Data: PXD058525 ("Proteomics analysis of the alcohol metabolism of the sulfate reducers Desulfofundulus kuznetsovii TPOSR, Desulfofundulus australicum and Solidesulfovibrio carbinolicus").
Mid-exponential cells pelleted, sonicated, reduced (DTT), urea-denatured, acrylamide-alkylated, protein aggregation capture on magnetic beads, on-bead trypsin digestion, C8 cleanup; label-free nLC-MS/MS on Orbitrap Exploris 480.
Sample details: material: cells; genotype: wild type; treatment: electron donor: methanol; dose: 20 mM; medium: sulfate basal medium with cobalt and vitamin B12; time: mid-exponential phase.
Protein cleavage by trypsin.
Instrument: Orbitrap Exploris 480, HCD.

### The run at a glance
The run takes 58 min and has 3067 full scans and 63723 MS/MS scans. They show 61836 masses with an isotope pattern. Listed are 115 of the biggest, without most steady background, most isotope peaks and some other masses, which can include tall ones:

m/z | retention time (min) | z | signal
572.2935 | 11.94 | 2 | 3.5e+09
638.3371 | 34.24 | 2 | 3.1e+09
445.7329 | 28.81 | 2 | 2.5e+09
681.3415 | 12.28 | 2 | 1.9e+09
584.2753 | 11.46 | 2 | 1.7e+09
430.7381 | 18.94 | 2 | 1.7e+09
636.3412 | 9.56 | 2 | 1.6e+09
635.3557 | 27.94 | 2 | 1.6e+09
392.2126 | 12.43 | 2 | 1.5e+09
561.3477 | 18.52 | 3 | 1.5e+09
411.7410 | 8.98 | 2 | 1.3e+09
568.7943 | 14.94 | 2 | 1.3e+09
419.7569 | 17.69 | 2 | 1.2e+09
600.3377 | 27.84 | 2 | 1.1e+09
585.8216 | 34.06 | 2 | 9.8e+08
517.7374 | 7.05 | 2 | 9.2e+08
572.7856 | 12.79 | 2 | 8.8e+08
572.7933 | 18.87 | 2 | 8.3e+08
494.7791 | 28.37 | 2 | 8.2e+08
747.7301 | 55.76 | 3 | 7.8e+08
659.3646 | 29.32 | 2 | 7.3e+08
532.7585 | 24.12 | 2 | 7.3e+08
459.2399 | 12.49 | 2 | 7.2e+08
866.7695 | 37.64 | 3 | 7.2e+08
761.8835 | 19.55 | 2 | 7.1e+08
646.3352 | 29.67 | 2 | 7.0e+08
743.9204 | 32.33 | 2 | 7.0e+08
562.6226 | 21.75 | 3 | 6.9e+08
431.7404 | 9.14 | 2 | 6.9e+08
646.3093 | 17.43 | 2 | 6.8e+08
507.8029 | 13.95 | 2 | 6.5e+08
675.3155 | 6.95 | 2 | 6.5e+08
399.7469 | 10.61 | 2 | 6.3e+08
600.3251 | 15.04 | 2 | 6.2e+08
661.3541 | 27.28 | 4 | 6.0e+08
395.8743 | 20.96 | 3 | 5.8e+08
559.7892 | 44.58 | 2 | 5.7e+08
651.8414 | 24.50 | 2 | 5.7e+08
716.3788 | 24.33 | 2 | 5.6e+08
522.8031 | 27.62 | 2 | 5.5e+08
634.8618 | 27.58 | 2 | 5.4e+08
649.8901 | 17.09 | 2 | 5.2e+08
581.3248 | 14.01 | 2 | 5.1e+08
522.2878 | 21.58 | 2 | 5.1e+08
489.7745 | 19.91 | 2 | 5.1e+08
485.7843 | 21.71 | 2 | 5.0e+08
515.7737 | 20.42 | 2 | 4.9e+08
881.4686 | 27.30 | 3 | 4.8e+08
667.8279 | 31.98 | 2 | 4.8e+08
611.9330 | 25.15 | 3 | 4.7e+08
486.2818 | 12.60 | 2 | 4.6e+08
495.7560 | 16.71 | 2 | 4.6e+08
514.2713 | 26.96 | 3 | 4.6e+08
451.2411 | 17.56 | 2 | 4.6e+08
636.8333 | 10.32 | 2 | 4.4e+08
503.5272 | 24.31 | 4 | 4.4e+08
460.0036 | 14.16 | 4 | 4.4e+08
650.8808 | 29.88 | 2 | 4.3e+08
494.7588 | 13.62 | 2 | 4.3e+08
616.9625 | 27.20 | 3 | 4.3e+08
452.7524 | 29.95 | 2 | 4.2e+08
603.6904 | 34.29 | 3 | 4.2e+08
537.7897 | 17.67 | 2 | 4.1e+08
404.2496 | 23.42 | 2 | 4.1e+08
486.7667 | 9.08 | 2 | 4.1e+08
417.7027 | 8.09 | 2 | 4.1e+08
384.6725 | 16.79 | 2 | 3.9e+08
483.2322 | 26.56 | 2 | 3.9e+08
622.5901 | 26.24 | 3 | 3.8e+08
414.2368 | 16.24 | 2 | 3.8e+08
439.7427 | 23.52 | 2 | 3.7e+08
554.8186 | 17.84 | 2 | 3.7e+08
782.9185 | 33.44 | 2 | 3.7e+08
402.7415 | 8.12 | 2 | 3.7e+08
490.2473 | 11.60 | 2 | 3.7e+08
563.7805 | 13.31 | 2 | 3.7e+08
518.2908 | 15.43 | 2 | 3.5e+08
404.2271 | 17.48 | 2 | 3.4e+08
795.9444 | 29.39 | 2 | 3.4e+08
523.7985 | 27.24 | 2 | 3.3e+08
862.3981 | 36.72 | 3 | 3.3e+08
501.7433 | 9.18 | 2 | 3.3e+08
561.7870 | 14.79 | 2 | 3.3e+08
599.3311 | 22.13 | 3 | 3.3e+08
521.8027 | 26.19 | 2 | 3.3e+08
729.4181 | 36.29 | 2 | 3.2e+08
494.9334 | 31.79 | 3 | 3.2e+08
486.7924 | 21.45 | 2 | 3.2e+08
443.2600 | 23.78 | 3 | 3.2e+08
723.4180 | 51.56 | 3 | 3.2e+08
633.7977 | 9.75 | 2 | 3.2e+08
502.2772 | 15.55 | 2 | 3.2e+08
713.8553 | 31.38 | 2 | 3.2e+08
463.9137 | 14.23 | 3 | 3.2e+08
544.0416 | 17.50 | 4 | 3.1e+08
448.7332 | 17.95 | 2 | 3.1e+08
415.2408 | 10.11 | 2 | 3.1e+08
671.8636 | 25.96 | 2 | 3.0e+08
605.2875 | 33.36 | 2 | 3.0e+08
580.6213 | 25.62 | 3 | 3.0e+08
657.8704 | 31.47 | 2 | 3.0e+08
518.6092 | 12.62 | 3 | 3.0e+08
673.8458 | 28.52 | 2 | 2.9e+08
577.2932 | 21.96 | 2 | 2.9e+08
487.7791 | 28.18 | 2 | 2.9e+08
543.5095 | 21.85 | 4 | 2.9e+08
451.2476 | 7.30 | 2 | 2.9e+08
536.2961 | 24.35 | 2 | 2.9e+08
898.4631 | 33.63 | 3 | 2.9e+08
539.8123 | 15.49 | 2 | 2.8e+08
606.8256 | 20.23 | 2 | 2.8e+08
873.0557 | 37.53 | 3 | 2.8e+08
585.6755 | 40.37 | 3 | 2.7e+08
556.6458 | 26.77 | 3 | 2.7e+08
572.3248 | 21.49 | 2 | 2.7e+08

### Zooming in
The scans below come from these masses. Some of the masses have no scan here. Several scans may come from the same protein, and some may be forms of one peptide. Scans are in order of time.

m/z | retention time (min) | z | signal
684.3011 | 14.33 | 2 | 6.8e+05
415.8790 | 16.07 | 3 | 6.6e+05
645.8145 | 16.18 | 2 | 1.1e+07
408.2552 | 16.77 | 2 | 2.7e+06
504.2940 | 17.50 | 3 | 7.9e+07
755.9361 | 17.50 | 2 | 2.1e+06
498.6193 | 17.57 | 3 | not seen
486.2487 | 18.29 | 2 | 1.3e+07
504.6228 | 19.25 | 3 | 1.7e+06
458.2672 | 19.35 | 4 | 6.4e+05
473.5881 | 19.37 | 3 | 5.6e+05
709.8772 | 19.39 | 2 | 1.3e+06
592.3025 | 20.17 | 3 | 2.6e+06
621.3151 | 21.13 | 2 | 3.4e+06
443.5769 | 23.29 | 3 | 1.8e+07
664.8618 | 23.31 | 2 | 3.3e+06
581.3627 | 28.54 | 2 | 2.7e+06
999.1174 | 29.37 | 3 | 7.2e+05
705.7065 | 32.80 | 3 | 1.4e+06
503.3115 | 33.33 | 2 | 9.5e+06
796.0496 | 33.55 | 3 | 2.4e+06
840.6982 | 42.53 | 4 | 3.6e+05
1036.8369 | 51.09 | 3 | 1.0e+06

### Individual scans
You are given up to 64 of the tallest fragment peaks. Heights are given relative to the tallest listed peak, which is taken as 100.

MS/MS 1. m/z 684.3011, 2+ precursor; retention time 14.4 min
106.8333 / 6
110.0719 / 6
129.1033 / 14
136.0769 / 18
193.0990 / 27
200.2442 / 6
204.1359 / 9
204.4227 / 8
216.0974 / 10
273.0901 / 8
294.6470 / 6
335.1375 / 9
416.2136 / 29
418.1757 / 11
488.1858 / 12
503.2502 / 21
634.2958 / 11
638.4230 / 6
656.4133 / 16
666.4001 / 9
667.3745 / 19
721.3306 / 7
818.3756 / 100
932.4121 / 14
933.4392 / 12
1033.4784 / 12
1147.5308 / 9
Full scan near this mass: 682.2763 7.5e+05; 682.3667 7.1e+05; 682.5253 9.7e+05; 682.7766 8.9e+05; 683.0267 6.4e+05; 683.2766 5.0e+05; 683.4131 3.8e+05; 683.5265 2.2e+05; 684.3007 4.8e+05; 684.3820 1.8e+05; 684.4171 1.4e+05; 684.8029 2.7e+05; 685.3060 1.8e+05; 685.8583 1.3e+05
What it could be:
- GYNTNPSMSPDGK	almost certain, 99%
Ion assignments:
818.38	y8
416.21	y4
193.10	a2
503.25	y5
136.08	immonium Y
932.41	y9
129.10	y1-H2O
1033.48	y10
418.18	b4-H2O
634.30	y6
216.10	internal NT
204.14	y2
1147.53	y11
335.14	b3
721.33	y7

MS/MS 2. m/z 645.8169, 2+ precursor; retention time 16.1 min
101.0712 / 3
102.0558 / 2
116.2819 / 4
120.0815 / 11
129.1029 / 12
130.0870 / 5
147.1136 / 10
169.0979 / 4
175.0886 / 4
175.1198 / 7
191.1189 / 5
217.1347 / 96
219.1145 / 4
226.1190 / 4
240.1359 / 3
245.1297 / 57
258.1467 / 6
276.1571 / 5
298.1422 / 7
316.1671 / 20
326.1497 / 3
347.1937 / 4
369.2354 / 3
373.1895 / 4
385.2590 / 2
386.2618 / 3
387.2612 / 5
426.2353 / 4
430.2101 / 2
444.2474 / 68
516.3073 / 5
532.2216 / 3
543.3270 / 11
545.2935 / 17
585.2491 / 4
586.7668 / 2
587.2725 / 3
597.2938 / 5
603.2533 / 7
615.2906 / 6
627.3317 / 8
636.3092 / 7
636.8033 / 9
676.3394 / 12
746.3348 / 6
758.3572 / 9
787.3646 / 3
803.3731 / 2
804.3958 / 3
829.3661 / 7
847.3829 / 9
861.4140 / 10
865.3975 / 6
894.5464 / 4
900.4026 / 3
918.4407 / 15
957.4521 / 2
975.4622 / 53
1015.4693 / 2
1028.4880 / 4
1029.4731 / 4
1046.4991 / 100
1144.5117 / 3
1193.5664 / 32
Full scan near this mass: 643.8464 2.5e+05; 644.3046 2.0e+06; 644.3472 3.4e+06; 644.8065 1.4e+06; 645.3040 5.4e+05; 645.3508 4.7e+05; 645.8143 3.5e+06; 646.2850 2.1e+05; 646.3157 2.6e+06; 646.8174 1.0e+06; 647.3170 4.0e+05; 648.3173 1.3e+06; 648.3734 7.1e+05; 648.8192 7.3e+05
What it could be:
- PFAGGGQMTPAEK	almost certain, 99%
Ion assignments:
1046.50	y11
217.13	a2
444.25	y4
245.13	b2
975.46	y10
1193.57	y12
316.17	b3
545.29	y5
918.44	y9
676.34	y6
129.10	y1-H2O
120.08	immonium F
147.11	y1
861.41	y8
636.80	precursor-H2O++
847.38	b9
298.14	internal PAE
829.37	b9-H2O
615.29	b7
746.33	b8
258.15	y2-H2O
191.12	internal FA-CO
130.09	y1-NH3
597.29	y12++
276.16	y2
219.11	internal FA
347.19	y3
169.10	internal PA
426.24	y4-H2O
373.19	b4
1028.49	y11-H2O
1029.47	y11-NH3
101.07	immonium Q
804.40	y7
1144.51	b12
787.36	y7-NH3
957.45	y10-H2O
102.06	immonium E
1015.47	b11
430.21	b5

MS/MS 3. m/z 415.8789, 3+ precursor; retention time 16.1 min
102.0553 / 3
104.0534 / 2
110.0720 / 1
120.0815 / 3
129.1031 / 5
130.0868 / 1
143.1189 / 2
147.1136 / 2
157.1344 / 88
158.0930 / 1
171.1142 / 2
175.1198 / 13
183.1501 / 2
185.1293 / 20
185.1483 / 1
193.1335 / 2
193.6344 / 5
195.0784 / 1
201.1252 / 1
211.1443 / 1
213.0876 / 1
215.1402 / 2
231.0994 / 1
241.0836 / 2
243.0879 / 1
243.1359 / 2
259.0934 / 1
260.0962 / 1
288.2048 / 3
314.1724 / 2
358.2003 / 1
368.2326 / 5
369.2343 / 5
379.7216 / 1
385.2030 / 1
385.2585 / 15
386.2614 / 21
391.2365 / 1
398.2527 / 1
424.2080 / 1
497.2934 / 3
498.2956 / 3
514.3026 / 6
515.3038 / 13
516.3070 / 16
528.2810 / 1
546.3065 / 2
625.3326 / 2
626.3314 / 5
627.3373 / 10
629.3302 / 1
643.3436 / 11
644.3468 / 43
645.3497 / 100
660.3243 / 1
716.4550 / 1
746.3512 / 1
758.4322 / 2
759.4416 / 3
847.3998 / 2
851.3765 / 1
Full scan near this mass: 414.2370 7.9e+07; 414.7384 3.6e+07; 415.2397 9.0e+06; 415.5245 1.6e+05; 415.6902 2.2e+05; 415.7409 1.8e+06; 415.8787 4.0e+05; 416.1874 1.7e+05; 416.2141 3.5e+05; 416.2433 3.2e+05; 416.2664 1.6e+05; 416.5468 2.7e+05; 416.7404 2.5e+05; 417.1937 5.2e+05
What it could be: unidentified

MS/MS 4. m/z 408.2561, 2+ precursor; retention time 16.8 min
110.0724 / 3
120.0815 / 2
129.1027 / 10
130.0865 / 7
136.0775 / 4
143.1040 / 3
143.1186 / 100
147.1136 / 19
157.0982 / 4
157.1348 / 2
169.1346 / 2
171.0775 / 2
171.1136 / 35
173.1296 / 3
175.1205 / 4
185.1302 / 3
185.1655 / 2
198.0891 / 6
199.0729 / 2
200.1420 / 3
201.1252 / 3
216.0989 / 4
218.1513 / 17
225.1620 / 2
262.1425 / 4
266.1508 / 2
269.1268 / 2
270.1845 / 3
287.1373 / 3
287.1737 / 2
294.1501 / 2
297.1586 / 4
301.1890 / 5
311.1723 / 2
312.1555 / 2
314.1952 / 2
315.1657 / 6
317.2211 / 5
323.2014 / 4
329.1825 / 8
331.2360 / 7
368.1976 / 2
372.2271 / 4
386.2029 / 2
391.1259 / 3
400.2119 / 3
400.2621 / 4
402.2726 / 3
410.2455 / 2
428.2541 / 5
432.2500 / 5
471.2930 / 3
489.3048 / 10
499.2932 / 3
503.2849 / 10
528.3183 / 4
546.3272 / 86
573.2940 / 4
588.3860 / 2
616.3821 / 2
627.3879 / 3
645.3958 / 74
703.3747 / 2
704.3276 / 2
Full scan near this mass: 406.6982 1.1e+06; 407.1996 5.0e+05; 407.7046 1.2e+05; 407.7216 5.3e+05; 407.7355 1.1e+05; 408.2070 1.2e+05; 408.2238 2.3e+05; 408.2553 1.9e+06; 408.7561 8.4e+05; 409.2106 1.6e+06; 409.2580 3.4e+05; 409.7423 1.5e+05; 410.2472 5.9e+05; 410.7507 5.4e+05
What it could be:
- GLVGSAIAK	almost certain, 99%
Ion assignments:
143.12	a2
546.33	y6
645.40	y7
171.11	b2
147.11	y1
218.15	y2
489.30	y5
129.10	y1-H2O
329.18	internal GSAI
130.09	y1-NH3
331.24	y3
198.09	internal GSA-H2O
315.17	internal VGSA
157.10	internal VG
528.32	y6-H2O
323.20	y7++
216.10	internal GSA
402.27	y4
270.18	b3
200.14	y2-H2O
627.39	y7-H2O
201.13	y2-NH3
471.29	y5-H2O
185.13	internal AI
314.20	y7-H2O++
157.13	internal AI-CO

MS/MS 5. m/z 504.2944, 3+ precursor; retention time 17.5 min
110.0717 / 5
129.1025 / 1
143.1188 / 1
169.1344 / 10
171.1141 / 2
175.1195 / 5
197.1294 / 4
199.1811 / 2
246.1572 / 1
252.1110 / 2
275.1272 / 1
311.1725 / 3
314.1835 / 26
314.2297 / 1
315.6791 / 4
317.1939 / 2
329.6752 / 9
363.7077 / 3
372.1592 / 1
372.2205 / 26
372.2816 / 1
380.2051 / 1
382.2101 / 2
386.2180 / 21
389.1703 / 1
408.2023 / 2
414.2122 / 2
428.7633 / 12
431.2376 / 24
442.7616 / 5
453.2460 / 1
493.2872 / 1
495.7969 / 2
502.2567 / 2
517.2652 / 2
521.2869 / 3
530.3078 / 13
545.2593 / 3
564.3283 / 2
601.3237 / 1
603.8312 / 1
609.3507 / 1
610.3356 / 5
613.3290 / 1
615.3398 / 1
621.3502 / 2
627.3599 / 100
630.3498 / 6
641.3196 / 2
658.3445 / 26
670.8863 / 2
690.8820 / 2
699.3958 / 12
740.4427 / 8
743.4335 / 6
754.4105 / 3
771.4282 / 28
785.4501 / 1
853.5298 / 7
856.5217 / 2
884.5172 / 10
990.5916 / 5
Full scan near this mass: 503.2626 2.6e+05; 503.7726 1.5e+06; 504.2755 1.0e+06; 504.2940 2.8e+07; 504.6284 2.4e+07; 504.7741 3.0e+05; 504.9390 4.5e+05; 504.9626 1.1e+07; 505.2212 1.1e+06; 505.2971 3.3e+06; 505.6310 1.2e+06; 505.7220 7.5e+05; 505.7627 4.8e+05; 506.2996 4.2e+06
What it could be:
- LGVNHHLIPVNAAR	almost certain, 99%
Ion assignments:
627.36	y6
771.43	b7
314.18	y6++
658.34	b6
431.24	y4
386.22	b7++
530.31	y5
699.40	y13++
169.13	internal PV-CO
884.52	b8
329.68	b6++
740.44	y7
853.53	y8
630.35	a6
743.43	a7
175.12	y1
110.07	immonium H
610.34	y6-NH3
990.59	y9
442.76	b8++
197.13	internal PV
754.41	b7-NH3
521.29	b5
311.17	internal PVN
317.19	y3
690.88	y13-NH3++
670.89	y12++
171.11	b2
564.33	y10++
414.21	y4-NH3
382.21	internal PVNA
502.26	internal NHHL
252.11	internal NH
408.20	internal GVNH
856.52	a8
641.32	b6-NH3
495.80	y9++
621.35	y11++
143.12	a2
389.17	internal NHH
246.16	y2
453.25	internal PVNAA
493.29	a5
275.13	internal HH

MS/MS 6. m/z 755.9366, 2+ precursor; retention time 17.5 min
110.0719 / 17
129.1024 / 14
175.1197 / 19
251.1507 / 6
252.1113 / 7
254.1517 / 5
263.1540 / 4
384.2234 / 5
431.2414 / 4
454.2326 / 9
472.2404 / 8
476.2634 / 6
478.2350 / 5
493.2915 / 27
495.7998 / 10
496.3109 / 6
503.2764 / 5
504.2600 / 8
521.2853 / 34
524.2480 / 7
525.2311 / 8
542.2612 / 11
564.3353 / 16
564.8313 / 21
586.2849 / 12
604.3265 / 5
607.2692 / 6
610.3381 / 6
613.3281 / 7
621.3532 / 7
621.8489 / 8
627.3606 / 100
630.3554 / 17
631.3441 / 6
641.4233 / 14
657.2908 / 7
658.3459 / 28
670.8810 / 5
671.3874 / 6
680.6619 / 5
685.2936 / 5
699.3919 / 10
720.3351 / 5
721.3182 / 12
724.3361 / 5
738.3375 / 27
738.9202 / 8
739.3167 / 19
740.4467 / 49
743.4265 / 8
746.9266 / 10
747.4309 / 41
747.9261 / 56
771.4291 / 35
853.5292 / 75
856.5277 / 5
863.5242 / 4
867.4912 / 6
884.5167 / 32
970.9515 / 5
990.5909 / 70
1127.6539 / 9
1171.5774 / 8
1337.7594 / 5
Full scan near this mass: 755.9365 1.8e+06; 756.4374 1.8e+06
Same neutral mass as scan 5, at another charge and at about the same time. Shared peaks include that scan's y7, y8, y9, y9++, y10++, y11++, y12++ and y13++.
What it could be:
- LGVNHHLIPVNAAR	almost certain, 99%
Ion assignments:
627.36	y6
853.53	y8
990.59	y9
747.93	precursor-NH3++ iso1
740.45	y7
747.43	precursor-NH3++
771.43	b7
521.29	b5
884.52	b8
658.35	b6
493.29	a5
175.12	y1
110.07	immonium H
630.36	a6
564.34	y10++
746.93	precursor-H2O++
495.80	y9++
699.39	y13++
1127.65	y10
504.26	b5-NH3
252.11	internal NH
621.35	y11++
867.49	b8-NH3
671.39	y12++ iso1
251.15	internal HL
610.34	y6-NH3
670.88	y12++
384.22	b4
503.28	b5-H2O
431.24	y4

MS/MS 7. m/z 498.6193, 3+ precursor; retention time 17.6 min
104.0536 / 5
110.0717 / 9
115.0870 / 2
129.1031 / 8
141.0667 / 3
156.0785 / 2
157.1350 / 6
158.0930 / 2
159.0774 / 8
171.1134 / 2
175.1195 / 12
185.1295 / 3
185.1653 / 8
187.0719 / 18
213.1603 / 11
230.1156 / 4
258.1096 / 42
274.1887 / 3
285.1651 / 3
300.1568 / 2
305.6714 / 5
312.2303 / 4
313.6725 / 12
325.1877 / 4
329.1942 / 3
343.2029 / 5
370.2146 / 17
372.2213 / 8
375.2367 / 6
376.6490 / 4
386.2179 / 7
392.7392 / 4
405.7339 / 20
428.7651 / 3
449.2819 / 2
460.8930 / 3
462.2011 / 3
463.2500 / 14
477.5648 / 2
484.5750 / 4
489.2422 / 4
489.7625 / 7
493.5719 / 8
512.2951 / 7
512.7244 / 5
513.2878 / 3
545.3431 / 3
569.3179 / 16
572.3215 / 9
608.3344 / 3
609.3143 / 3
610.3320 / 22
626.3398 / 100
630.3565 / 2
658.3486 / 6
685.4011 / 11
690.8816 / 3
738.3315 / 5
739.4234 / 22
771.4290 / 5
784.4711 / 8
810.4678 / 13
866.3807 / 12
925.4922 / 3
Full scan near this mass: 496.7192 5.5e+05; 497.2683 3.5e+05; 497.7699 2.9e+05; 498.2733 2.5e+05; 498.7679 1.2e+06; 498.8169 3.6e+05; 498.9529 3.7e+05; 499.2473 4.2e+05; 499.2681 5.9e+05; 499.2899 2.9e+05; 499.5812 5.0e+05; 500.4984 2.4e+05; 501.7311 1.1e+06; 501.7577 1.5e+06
What it could be:
- LGVNHHLIPVN(-17.03)AAR	less likely, 35%
- another sequence or form	more likely than not, 65%
Ion assignments:
610.33	y6
175.12	y1
110.07	immonium H
386.22	b7++
658.35	b6
305.67	y6++
771.43	b7
690.88	y13++
158.09	y1-NH3
171.11	b2

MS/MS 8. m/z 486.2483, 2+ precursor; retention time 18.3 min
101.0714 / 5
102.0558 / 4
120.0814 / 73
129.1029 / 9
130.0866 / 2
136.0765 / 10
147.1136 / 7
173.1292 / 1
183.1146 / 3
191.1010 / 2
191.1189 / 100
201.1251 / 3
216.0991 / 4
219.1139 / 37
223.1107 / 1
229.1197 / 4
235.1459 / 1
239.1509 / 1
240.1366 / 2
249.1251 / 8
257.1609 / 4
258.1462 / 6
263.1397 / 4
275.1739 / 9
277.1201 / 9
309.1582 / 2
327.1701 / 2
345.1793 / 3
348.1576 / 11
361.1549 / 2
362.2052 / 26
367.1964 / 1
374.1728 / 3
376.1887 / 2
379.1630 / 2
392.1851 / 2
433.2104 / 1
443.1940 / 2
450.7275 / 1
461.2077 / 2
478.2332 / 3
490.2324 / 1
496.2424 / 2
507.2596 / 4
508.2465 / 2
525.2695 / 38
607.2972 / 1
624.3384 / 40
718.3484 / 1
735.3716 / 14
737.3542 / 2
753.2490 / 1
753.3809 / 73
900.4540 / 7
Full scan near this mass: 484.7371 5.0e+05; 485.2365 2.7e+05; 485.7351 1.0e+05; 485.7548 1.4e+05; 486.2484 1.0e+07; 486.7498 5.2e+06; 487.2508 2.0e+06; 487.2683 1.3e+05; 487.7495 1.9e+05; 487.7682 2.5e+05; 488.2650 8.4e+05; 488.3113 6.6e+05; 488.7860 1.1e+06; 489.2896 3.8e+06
What it could be:
- AFEVYSQK	almost certain, 99%
Ion assignments:
191.12	a2
753.38	y6
120.08	immonium F
624.34	y5
525.27	y4
219.11	b2
362.21	y3
735.37	y6-H2O
348.16	b3
136.08	immonium Y
277.12	internal FE
129.10	y1-H2O
275.17	y2
249.13	internal FE-CO
900.45	y7
147.11	y1
258.15	y2-NH3
101.07	immonium Q
229.12	internal EV
263.14	y4++
102.06	immonium E
257.16	y2-H2O
216.10	internal SQ
507.26	y4-H2O
201.13	internal EV-CO
374.17	internal EVY-H2O
478.23	internal VYSQ
345.18	y3-NH3
392.19	internal EVY
508.25	y4-NH3
379.16	internal YSQ
130.09	y1-NH3
376.19	internal FEV
361.15	internal YSQ-H2O
450.73	y7++

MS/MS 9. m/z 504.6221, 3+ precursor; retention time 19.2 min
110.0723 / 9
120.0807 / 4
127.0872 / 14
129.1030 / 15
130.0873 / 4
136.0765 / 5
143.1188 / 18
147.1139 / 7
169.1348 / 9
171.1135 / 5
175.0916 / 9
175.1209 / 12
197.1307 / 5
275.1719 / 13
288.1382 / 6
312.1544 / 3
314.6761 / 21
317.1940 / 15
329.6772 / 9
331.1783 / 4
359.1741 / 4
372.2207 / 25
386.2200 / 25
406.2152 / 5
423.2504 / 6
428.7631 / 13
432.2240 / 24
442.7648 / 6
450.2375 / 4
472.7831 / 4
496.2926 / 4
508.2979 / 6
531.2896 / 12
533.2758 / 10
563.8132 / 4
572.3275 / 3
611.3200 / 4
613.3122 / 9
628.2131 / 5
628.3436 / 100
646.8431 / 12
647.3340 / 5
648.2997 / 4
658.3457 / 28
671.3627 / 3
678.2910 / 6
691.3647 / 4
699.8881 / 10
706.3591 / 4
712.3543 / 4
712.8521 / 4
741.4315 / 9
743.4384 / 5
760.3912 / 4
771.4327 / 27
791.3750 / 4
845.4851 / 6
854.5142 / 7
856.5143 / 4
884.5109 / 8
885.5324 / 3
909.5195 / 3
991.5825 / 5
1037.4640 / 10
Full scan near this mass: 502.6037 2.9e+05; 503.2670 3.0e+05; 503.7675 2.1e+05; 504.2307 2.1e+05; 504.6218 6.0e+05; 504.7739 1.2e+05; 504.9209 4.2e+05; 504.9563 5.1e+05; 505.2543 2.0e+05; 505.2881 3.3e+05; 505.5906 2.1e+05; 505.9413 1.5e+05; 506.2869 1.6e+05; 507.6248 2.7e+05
Compared with scan 5, the neutral mass is about 0.98 Da heavier. The peaks in common include that scan's b6, b6++, b7, b7++, b8, b8++, y1 and y3. Moved by the same mass, divided by the ion's charge: scan 5's y4 to 432.22, y5 to 531.29, y6 to 628.34, y6++ to 314.68, y7 to 741.43.
What it could be:
- LGVNHHLIPVN(+0.98)AAR	almost certain, 99%
Ion assignments:
628.34	y6
658.35	b6
771.43	b7
386.22	b7++
432.22	y4
314.68	y6++
143.12	a2
317.19	y3
531.29	y5
175.12	y1
699.89	y13++
110.07	immonium H
741.43	y7
169.13	internal PV-CO
329.68	b6++
884.51	b8
854.51	y8
442.76	b8++
171.11	b2
197.13	internal PV
743.44	a7
991.58	y9
496.29	y9++
691.36	y13-NH3++
611.32	y6-NH3

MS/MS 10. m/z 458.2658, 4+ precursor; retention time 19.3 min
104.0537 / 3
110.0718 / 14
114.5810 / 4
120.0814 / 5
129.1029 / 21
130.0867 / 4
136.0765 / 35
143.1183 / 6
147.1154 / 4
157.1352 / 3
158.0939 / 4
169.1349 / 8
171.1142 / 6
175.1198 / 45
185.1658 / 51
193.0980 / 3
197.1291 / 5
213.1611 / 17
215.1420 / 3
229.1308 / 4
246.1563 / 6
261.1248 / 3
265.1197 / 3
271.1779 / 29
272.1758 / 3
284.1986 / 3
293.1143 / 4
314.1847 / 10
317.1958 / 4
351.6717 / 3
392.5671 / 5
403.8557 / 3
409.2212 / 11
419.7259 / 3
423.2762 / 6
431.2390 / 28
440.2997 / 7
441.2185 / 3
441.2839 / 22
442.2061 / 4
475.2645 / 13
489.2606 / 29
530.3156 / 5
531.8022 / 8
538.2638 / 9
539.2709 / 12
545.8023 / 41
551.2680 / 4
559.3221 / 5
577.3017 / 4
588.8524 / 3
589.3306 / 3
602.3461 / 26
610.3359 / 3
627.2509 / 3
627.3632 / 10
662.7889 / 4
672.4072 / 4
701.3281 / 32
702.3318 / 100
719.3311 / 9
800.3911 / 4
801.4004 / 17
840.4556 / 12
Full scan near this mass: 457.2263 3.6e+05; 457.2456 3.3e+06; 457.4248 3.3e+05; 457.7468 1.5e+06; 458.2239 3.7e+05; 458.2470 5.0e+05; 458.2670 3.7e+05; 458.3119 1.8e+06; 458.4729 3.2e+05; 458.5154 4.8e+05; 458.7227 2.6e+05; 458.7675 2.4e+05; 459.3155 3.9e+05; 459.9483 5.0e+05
Against scan 5, the neutral mass is about 319.17 Da heavier. Recurring here: that scan's y1, y2, y3, y4, y6 and y6++. Shifted by that mass, divided by the ion's charge: that scan's b5 to 840.46 (b7 here), b6++ to 489.26 (b8++ here), b7++ to 545.80 (b9++ here), b8++ to 602.35 (b10++ here).
What it could be:
- YRLGVNHHLIPVNAAR	almost certain, 98%
Ion assignments:
175.12	y1
545.80	b9++
136.08	immonium Y
489.26	b8++
431.24	y4
602.35	b10++
110.07	immonium H
840.46	b7
627.36	y6
314.18	y6++
246.16	y2
229.13	y2-NH3
158.09	y1-NH3
317.20	y3
610.34	y6-NH3

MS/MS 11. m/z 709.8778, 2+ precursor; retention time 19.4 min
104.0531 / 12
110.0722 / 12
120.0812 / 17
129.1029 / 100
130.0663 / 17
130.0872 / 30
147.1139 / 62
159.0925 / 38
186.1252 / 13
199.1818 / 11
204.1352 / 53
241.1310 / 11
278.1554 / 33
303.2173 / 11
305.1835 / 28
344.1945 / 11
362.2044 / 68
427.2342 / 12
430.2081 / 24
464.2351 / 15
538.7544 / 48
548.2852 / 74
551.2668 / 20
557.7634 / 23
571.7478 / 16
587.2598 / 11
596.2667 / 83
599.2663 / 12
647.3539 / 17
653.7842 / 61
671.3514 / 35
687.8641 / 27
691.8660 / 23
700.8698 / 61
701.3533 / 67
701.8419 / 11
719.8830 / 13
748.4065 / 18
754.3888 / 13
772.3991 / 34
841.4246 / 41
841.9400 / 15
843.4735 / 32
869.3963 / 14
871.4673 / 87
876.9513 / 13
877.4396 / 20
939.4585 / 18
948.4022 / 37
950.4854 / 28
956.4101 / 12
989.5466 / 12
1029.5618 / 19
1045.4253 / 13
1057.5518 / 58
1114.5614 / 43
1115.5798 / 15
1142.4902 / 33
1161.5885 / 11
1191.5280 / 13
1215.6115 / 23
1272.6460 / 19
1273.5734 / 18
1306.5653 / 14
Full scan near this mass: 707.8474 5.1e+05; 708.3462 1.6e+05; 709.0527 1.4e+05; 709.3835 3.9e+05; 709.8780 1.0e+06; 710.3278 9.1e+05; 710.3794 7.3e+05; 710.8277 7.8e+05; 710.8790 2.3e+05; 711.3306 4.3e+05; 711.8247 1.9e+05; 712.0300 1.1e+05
What it could be:
- TRGDAAVTVWGTGK	almost certain, 99%
Ion assignments:
129.10	y1-H2O
871.47	b9
548.29	y5
362.20	y4
701.35	precursor-NH3++
147.11	y1
700.87	precursor-H2O++
1057.55	b10
204.14	y2
1114.56	b11
159.09	immonium W
671.35	b7
772.40	b8
843.47	a9
130.09	y1-NH3
305.18	y3
430.21	b4
1215.61	b12
1272.65	b13
748.41	y7
647.35	y6
754.39	b8-H2O
186.13	y2-H2O
989.55	y10
427.23	b9-H2O++
344.19	y4-H2O
241.13	b2-NH3
1161.59	y12

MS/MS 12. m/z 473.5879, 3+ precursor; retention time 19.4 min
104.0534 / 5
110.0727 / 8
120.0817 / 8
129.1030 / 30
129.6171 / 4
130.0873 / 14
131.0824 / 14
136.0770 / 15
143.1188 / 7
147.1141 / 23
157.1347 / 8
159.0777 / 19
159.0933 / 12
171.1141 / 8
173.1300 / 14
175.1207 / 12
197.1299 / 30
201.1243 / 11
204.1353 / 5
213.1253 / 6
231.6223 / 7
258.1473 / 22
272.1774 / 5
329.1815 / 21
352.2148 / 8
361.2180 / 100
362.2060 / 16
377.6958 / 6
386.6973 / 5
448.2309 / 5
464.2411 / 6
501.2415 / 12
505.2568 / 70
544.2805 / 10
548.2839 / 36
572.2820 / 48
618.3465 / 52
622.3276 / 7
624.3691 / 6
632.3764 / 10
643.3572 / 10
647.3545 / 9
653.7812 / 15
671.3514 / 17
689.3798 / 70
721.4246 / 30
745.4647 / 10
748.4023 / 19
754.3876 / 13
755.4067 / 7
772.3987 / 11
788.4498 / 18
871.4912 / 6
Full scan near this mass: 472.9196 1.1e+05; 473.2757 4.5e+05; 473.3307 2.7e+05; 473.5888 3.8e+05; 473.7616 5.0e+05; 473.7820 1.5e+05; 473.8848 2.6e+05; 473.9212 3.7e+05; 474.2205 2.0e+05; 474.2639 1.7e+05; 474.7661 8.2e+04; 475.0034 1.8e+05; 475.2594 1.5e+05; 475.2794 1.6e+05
Same neutral mass as scan 11, in a different charge state and at about the same time. Recurring here: that scan's b7, b8, y1, y2, y4, y5, y6 and y7.
What it could be:
- TRGDAAVTVWGTGK	almost certain, 99%
Ion assignments:
572.28	b6
548.28	y5
129.10	y1-H2O
147.11	y1
748.40	y7
671.35	b7
362.21	y4
130.09	y1-NH3
754.39	b8-H2O
501.24	b5
159.09	immonium W
772.40	b8
643.36	a7
544.28	y11-NH3++
647.35	y6
377.70	b8-H2O++
204.14	y2
Likely also present: SAVALGMAAR (2+), giving b2 159.08, y1 175.12, b3 258.15, b4 329.18, y5 505.26, y6 618.35, y7 689.38, y8 788.45

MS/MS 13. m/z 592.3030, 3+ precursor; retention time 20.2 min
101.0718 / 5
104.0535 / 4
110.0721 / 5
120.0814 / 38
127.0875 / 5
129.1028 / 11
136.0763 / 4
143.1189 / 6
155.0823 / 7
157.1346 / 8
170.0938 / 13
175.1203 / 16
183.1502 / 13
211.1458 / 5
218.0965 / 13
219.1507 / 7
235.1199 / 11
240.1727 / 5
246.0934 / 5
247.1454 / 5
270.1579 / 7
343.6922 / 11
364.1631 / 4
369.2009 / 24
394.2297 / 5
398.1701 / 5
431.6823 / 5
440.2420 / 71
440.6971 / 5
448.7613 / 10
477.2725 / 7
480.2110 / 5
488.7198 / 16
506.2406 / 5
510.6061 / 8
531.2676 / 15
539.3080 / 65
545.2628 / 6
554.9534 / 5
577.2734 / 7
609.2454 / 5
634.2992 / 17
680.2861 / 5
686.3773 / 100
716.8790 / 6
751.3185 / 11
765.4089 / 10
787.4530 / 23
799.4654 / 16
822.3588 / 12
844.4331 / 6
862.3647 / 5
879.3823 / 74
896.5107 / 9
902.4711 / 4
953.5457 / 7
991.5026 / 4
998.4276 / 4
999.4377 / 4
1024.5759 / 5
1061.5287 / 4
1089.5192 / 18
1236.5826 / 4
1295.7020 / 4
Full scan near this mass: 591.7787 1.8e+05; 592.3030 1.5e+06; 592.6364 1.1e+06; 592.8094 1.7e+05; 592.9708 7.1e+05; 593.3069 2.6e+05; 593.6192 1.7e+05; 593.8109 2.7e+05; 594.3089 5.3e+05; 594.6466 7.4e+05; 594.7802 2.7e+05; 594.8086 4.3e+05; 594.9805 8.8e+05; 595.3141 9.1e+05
What it could be:
- NMPHEAAAGPIFVAGHR	almost certain, 99%
Ion assignments:
686.38	y6
879.38	b9
440.24	y4
539.31	y5
120.08	immonium F
369.20	y3
1089.52	b11
488.72	b10++
799.47	y7
175.12	y1
183.15	internal PI-CO
218.10	a2
822.36	b8
751.32	b7
343.69	y6++
235.12	internal PH
448.76	y8++
765.41	y15++
896.51	y8
510.61	y15+++
953.55	y9
477.27	y9++
219.15	internal FV-CO
270.16	y5++
577.27	internal PHEAAA
155.08	internal GP
716.88	y14++
545.26	b11++
480.21	b4
680.29	b6
211.15	internal PI
246.09	b2
862.36	b9-NH3
110.07	immonium H
506.24	internal PHEAA
1024.58	y10
247.15	internal FV
431.68	b9-NH3++
127.09	internal GP-CO
609.25	b5
364.16	internal PHE
1061.53	a11
1236.58	b12
104.05	immonium M
1295.70	y13

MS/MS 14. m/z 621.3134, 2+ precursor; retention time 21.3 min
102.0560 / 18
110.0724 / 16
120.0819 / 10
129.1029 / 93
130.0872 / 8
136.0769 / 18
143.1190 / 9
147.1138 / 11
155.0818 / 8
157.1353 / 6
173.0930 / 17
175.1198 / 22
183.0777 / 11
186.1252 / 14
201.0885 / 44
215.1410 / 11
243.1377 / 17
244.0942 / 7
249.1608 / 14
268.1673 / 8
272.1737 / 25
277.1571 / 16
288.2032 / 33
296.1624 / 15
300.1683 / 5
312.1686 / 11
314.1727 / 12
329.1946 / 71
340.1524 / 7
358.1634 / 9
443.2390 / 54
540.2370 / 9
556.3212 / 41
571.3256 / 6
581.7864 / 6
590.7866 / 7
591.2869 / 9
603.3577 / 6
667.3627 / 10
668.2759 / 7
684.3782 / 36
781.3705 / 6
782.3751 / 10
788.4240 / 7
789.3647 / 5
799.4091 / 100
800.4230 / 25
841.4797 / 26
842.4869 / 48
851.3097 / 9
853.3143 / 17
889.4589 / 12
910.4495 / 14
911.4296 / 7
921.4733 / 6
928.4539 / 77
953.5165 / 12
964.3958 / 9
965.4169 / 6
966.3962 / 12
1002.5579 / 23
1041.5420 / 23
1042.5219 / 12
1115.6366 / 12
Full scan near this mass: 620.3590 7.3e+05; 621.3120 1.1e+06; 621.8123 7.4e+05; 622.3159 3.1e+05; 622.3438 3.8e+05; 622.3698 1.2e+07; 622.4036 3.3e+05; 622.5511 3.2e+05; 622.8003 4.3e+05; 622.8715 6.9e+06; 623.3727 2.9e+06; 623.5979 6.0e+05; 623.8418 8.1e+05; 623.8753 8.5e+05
What it could be:
- EALEDQLNPGR	almost certain, 99%
Ion assignments:
799.41	y7
928.45	y8
329.19	y3
443.24	y4
201.09	b2
556.32	y5
684.38	y6
1041.54	y9
175.12	y1
102.06	a1
173.09	a2
296.16	b3-H2O
910.45	y8-H2O
314.17	b3
183.08	b2-H2O
312.17	y3-NH3
358.16	internal LED
540.24	b5-H2O
155.08	internal PG
244.09	internal DQ
340.15	internal LED-H2O
911.43	y8-NH3
781.37	b7-H2O

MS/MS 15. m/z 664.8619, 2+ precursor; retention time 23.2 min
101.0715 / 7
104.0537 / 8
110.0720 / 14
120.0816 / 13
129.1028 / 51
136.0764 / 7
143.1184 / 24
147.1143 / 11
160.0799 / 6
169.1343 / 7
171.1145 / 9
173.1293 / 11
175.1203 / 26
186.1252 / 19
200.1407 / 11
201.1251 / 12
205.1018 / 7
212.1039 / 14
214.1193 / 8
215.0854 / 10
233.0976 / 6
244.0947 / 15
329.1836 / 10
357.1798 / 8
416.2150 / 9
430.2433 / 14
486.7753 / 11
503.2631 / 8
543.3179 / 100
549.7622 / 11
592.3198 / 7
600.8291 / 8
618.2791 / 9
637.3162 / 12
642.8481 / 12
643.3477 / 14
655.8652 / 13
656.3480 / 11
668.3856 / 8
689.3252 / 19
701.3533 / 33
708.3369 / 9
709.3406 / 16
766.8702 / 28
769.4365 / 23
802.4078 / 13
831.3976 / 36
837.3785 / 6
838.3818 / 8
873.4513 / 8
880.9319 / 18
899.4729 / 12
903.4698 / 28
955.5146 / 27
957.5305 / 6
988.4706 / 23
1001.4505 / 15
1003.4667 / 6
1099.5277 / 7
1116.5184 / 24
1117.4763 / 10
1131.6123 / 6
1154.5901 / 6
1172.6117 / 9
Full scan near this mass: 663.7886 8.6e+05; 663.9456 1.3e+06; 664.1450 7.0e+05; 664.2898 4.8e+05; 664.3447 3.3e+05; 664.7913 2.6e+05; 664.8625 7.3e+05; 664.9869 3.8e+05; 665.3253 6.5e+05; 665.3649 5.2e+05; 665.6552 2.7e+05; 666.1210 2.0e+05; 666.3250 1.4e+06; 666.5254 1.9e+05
What it could be:
- GADIWTVRPTGR	highly likely, 90%
Ion assignments:
543.32	y9++
955.51	y8-NH3
175.12	y1
769.44	y7-NH3
244.09	b3
430.24	y4
899.47	b8
656.35	precursor-NH3++
486.78	y8++
329.18	a4
668.39	y6-NH3
357.18	b4
600.83	y10++
592.32	y10-NH3++
101.07	a2
1154.59	b11

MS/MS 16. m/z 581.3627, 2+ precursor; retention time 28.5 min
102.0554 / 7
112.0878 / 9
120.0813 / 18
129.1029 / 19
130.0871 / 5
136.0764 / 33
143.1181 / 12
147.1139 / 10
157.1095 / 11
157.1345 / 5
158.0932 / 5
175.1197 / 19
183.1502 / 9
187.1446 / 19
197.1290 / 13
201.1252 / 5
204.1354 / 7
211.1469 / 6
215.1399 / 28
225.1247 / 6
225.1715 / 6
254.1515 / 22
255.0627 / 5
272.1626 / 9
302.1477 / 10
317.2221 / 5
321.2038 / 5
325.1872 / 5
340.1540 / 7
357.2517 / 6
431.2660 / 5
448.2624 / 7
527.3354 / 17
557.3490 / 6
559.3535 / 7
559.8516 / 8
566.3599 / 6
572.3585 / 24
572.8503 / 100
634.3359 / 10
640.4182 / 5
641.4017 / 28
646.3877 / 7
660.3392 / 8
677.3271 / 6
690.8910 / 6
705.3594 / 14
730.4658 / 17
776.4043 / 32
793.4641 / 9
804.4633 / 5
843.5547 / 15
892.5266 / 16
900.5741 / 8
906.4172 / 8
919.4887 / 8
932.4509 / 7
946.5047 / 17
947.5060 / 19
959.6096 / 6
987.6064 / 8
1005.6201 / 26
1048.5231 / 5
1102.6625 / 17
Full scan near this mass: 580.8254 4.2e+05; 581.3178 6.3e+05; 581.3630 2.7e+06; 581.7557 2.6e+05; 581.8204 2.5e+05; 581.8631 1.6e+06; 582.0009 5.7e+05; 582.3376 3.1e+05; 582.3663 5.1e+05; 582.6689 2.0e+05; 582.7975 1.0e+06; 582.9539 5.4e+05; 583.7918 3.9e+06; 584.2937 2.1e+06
What it could be:
- RIVFTLIGSR	almost certain, 99%
Ion assignments:
572.85	precursor-NH3++
1005.62	y9
572.36	precursor-H2O++
175.12	y1
120.08	immonium F
730.47	b6
527.34	y5-H2O
892.53	y8
843.55	b7
157.11	y1-H2O
302.15	y3-NH3
112.09	immonium R-NH3
793.46	y7
987.61	b9
900.57	b8
646.39	y6
959.61	a9
158.09	y1-NH3
Likely also present: LTGIAAADMLGK (2+), giving y1 147.11, y2 204.14, b2 215.14, b3 272.16, y3 317.22, y4 448.26, y8 776.40, y10 946.50

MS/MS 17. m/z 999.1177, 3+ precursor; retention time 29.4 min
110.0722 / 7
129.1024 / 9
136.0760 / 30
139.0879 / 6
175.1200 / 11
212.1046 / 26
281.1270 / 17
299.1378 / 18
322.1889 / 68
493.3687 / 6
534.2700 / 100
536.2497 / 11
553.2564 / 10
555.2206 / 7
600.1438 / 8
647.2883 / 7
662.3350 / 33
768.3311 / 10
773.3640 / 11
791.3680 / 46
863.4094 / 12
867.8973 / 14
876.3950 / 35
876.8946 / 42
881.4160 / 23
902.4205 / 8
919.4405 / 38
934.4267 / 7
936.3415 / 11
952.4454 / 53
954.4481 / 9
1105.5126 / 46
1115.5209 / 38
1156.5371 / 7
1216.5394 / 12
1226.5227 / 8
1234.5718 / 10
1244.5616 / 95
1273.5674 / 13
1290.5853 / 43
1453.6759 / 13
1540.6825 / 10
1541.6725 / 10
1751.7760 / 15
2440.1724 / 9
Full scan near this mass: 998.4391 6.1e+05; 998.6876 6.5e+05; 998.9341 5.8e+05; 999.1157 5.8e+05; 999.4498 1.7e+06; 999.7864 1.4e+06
What it could be:
- VDGNHGSTLAYEPNSYGQWQEQPDFR	almost certain, 99%
Ion assignments:
534.27	y4
1244.56	b12
322.19	y2
952.45	b10
1105.51	y8
791.37	y6
1290.59	y10
876.89	y14++ iso1
1115.52	b11
919.44	y7
876.40	y14++
662.34	y5
136.08	immonium Y
212.10	internal PN
881.42	b9
299.14	internal PNS
281.13	internal PNS-H2O
1751.78	y14
867.90	y14-NH3++
1453.68	y11
1273.57	y10-NH3
863.41	b9-H2O
1216.54	y9-NH3
175.12	y1
773.36	y6-H2O
768.33	b8
553.26	y8++
1540.68	y12
1226.52	b12-H2O
902.42	y7-NH3
1156.54	y19-NH3++
934.43	b10-H2O
110.07	immonium H

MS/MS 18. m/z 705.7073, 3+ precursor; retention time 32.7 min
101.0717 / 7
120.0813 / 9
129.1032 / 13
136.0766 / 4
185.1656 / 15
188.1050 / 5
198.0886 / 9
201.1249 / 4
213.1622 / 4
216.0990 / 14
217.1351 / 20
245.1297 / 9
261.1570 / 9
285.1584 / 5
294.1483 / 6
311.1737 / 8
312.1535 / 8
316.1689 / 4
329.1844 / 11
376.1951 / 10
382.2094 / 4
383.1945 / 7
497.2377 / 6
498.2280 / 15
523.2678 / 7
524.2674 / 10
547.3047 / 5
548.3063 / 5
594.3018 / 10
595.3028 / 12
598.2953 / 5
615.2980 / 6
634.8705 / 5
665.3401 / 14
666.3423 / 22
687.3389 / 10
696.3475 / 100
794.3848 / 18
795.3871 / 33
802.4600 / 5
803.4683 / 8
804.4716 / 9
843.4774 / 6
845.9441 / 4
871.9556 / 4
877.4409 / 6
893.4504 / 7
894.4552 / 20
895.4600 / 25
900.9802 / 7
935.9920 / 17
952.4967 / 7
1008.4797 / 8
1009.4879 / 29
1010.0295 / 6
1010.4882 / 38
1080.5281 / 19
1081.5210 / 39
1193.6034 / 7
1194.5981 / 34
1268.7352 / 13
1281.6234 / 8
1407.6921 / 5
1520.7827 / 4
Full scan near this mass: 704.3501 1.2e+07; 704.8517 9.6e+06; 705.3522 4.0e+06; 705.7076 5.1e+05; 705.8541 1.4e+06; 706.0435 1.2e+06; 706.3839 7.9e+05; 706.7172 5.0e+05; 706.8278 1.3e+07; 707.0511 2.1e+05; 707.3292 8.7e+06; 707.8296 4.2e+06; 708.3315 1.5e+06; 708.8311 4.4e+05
Relative to scan 2, the neutral mass is about 824.48 Da heavier. The peaks in common include scan 2's b2, b3 and b7. Moved by the same mass: scan 2's y4 to 1268.74 (y11 here).
What it could be:
- PFAGGGQMTPAEKLQDLINK	more likely than not, 70%
- another sequence or form	less likely, 30%
Ion assignments:
217.14	a2
935.99	y18++
1268.74	y11
129.10	y1-H2O
120.08	immonium F
261.16	y2
245.13	b2
101.07	immonium Q
615.30	b7
843.48	y7
634.87	y11++
871.96	y16++
316.17	b3

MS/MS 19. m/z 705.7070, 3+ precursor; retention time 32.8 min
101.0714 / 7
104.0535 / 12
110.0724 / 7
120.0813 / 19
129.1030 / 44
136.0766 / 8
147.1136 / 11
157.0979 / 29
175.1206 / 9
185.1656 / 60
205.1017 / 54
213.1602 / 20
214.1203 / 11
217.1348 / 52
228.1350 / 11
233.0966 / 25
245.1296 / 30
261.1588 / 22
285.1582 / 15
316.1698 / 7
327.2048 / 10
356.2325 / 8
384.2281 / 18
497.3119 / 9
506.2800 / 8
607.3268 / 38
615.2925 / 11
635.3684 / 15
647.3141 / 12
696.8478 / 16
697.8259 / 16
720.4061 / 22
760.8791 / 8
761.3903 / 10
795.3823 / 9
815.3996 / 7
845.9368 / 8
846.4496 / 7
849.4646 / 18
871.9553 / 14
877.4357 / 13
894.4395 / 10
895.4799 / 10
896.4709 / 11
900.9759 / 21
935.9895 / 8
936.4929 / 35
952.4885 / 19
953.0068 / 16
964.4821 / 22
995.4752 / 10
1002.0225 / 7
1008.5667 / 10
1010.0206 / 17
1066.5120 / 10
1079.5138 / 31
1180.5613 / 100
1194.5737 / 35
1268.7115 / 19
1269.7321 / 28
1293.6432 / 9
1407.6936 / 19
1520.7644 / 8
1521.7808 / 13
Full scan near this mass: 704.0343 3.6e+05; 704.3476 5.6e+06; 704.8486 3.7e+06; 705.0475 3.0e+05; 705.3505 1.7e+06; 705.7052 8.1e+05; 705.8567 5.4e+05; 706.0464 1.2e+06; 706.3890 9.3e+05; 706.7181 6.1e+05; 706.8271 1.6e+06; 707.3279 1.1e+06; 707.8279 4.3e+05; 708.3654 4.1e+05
Relative to scan 2, this peptide measures about 824.48 Da heavier. Shared peaks include scan 2's b2, b3, b7 and y1. Shifted by that mass: that scan's y4 to 1268.71 (y11 here).
What it could be:
- PFAGGGQMTPAEKLQDLINK	more likely than not, 80%
- another sequence or form	less likely, 20%
Ion assignments:
217.13	a2
129.10	y1-H2O
245.13	b2
261.16	y2
120.08	immonium F
1268.71	y11
871.96	y16++
104.05	immonium M
615.29	b7
147.11	y1
935.99	y18++
356.23	y3-H2O
316.17	b3
101.07	immonium Q

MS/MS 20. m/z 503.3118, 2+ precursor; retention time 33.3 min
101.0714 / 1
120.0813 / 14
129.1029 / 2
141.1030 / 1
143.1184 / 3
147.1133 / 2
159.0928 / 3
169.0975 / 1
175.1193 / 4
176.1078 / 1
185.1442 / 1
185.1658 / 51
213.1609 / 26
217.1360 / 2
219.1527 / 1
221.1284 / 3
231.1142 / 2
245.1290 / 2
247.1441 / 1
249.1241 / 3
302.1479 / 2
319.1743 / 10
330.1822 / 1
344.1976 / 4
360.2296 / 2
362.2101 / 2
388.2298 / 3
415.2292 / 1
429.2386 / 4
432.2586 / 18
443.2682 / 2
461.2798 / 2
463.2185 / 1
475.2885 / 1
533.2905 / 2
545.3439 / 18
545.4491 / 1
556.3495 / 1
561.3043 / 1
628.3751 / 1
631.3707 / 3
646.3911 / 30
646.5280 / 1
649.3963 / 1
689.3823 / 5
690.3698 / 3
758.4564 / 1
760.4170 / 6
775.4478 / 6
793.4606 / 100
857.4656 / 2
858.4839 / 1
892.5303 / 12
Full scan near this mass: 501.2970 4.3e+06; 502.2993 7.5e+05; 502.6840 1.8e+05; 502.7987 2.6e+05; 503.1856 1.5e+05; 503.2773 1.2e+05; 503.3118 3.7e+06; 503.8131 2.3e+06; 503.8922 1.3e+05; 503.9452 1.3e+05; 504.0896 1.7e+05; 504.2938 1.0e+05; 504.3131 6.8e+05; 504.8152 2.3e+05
Compared with scan 16, the neutral mass is about 156.10 Da lighter. The peaks in common include scan 16's y1, y6, y7 and y8.
What it could be:
- IVFTLIGSR	almost certain, 99%
Ion assignments:
793.46	y7
185.17	a2
646.39	y6
213.16	b2
432.26	y4
545.34	y5
120.08	immonium F
892.53	y8
319.17	y3
775.45	y7-H2O
175.12	y1
344.20	internal FTL-H2O
221.13	internal FT-CO
249.12	internal FT
388.23	y7-H2O++
443.27	b4-H2O
461.28	b4
362.21	internal FTL
245.13	y2-NH3
231.11	internal FT-H2O
360.23	b3
302.15	y3-NH3
628.38	y6-H2O
247.14	internal VF
415.23	y4-NH3
556.35	b5-H2O

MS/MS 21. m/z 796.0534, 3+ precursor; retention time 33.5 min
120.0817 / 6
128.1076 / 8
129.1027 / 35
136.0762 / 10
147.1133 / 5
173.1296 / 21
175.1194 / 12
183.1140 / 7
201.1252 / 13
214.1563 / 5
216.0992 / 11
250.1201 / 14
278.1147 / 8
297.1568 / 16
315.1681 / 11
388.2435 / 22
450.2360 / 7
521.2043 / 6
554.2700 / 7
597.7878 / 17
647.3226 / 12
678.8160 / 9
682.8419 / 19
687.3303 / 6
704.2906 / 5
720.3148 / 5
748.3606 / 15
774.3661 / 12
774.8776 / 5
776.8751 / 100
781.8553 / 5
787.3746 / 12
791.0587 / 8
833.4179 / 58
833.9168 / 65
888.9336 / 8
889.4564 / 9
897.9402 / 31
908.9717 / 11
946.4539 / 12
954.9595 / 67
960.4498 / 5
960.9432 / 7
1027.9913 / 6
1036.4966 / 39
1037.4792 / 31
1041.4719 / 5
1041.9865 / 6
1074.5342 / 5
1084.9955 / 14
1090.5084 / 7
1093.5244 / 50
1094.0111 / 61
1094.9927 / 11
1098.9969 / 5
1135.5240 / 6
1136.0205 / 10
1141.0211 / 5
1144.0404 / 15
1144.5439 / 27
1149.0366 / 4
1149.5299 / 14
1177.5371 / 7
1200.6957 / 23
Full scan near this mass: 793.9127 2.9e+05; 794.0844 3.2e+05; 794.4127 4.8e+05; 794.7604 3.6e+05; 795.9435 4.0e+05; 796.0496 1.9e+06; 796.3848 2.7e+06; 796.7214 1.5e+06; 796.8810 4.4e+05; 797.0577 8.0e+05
What it could be:
- VTNYNELGMAVSPSWSFDGRR	almost certain, 99%
Ion assignments:
776.88	y14++
954.96	y17++
833.92	y15++ iso1
833.42	y15++
1093.52	y19++
1036.50	y18++
897.94	y16++
1144.54	y20++ iso1
388.24	y3
173.13	a2
682.84	y12++
597.79	y10++
297.16	b3-H2O
1144.04	y20++
748.36	y13++
250.12	internal NY-CO
1085.00	y19-NH3++
201.13	b2
175.12	y1
647.32	y11++
946.45	y17-NH3++
216.10	internal TN
315.17	b3
1136.02	y20-NH3++ iso1
136.08	immonium Y
888.93	y16-H2O++
278.11	internal NY
1090.51	y9-NH3
554.27	y9++
183.11	b2-H2O
1177.54	y10-NH3
1027.99	y18-NH3++
1135.52	y20-NH3++
521.20	internal NYNE
120.08	immonium F
704.29	b6-NH3

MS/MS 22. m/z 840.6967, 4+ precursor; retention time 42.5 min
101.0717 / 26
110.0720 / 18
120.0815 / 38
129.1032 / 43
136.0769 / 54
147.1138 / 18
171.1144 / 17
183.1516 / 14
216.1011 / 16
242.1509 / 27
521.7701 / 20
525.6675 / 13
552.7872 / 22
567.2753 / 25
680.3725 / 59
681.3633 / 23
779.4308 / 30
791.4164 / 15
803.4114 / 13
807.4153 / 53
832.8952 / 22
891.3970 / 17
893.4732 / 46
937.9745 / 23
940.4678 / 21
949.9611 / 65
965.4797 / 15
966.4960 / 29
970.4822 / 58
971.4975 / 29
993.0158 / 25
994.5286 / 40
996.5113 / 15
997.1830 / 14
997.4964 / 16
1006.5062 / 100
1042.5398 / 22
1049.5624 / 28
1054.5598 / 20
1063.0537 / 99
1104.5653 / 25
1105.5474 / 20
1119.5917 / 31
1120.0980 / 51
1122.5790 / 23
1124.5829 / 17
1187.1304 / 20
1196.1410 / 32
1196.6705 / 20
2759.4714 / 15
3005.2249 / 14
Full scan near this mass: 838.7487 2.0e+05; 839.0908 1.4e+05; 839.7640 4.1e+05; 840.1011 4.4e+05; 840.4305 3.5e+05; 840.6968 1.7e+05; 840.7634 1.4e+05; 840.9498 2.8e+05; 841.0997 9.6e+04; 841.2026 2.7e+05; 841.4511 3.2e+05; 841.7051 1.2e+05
What it could be:
- VGGIHANSAYPADFIRDNLLIQTNVIDAAYK	highly likely, 90%
Ion assignments:
1006.51	b19++
1063.05	b20++
949.96	b18++
680.37	y6
970.48	b10
136.08	immonium Y
807.42	b9
1120.10	b21++ iso1
893.47	y8
129.10	a2
994.53	y9
120.08	immonium F
1119.59	b21++
779.43	y7
1049.56	y28+++
242.15	internal IQ
101.07	immonium Q
1104.57	y10-H2O
567.28	y5
1122.58	y10
552.79	y10-H2O++
1187.13	y21-NH3++
1105.55	y10-NH3
110.07	immonium H
147.11	y1
171.11	internal GI
216.10	internal TN
997.50	b19-H2O++

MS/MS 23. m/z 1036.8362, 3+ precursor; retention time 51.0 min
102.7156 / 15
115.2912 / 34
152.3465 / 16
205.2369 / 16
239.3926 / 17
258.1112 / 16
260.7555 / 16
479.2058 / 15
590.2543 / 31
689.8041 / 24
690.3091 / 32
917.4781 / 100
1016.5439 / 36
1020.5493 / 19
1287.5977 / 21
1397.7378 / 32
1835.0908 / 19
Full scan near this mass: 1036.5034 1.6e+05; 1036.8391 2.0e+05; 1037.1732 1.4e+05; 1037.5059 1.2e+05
What it could be:
- NPENYFADVEQAAFNPANVVPGIGFSPDK at M+1	about even, 55%
- another sequence or form	about even, 45%
Ion assignments:
917.48	y9
1016.54	y10
1397.74	y14

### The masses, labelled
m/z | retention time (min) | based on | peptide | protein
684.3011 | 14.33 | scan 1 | GYNTNPSMSPDGK | Translocation protein TolB (A0A4P6HM55)
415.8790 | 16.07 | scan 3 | unknown | -
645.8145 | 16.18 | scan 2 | PFAGGGQMTPAEK | Translocation protein TolB (A0A4P6HM55)
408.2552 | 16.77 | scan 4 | GLVGSAIAK | fcl
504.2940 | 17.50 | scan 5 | LGVNHHLIPVNAAR | Catalase (A0A4P6HIF8)
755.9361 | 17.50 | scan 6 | LGVNHHLIPVNAAR | Catalase (A0A4P6HIF8)
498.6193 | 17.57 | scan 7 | LGVNHHLIPVN(-17.03)AAR (only a guess) | Catalase (A0A4P6HIF8), if the peptide is right
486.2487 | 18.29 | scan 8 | AFEVYSQK | Translocation protein TolB (A0A4P6HM55)
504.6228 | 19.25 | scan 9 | LGVNHHLIPVN(+0.98)AAR | Catalase (A0A4P6HIF8)
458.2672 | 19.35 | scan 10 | YRLGVNHHLIPVNAAR | Catalase (A0A4P6HIF8)
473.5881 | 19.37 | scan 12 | TRGDAAVTVWGTGK | fcl
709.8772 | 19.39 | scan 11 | TRGDAAVTVWGTGK | fcl
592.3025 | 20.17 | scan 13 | NMPHEAAAGPIFVAGHR | fcl
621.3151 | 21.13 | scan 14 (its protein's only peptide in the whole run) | EALEDQLNPGR | Uncharacterized protein (A0A4P6HKD3) (rests on one peptide)
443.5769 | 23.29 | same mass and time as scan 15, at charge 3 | GADIWTVRPTGR | Translocation protein TolB (A0A4P6HM55)
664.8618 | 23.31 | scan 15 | GADIWTVRPTGR | Translocation protein TolB (A0A4P6HM55)
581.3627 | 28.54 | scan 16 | RIVFTLIGSR | Translocation protein TolB (A0A4P6HM55)
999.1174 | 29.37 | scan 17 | VDGNHGSTLAYEPNSYGQWQEQPDFR | Catalase (A0A4P6HIF8)
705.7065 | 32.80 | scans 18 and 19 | PFAGGGQMTPAEKLQDLINK (uncertain) | Translocation protein TolB (A0A4P6HM55), if the peptide is right
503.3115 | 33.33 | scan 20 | IVFTLIGSR | Translocation protein TolB (A0A4P6HM55)
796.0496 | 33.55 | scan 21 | VTNYNELGMAVSPSWSFDGRR | Translocation protein TolB (A0A4P6HM55)
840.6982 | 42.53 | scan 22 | VGGIHANSAYPADFIRDNLLIQTNVIDAAYK | fcl
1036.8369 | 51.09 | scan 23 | NPENYFADVEQAAFNPANVVPGIGFSPDK at M+1 (uncertain) | Catalase (A0A4P6HIF8), if the peptide is right

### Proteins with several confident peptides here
- Scans 1, 2, 8, 15, 16, 20 and 21: 7 peptides of Translocation protein TolB (C3Y92_14110, A0A4P6HM55, Solidesulfovibrio carbinolicus). These scans cover residues 53-65, 131-138, 189-200, 205-234 and 341-353 of its 441 residues. Scans 18 and 19 may belong here too.
- Scans 4, 11, 12, 13 and 22: 4 peptides of GDP-L-fucose synthase (fcl, A0A4P6HH43, Solidesulfovibrio carbinolicus). These scans cover residues 2-27, 71-101 and 198-211 of its 318 residues.
- Scans 5, 6, 9, 10 and 17: 3 peptides of Catalase (C3Y92_04790, A0A4P6HIF8, Solidesulfovibrio carbinolicus). These scans cover residues 342-357 and 371-396 of its 484 residues. Scans 7 and 23 may belong here too.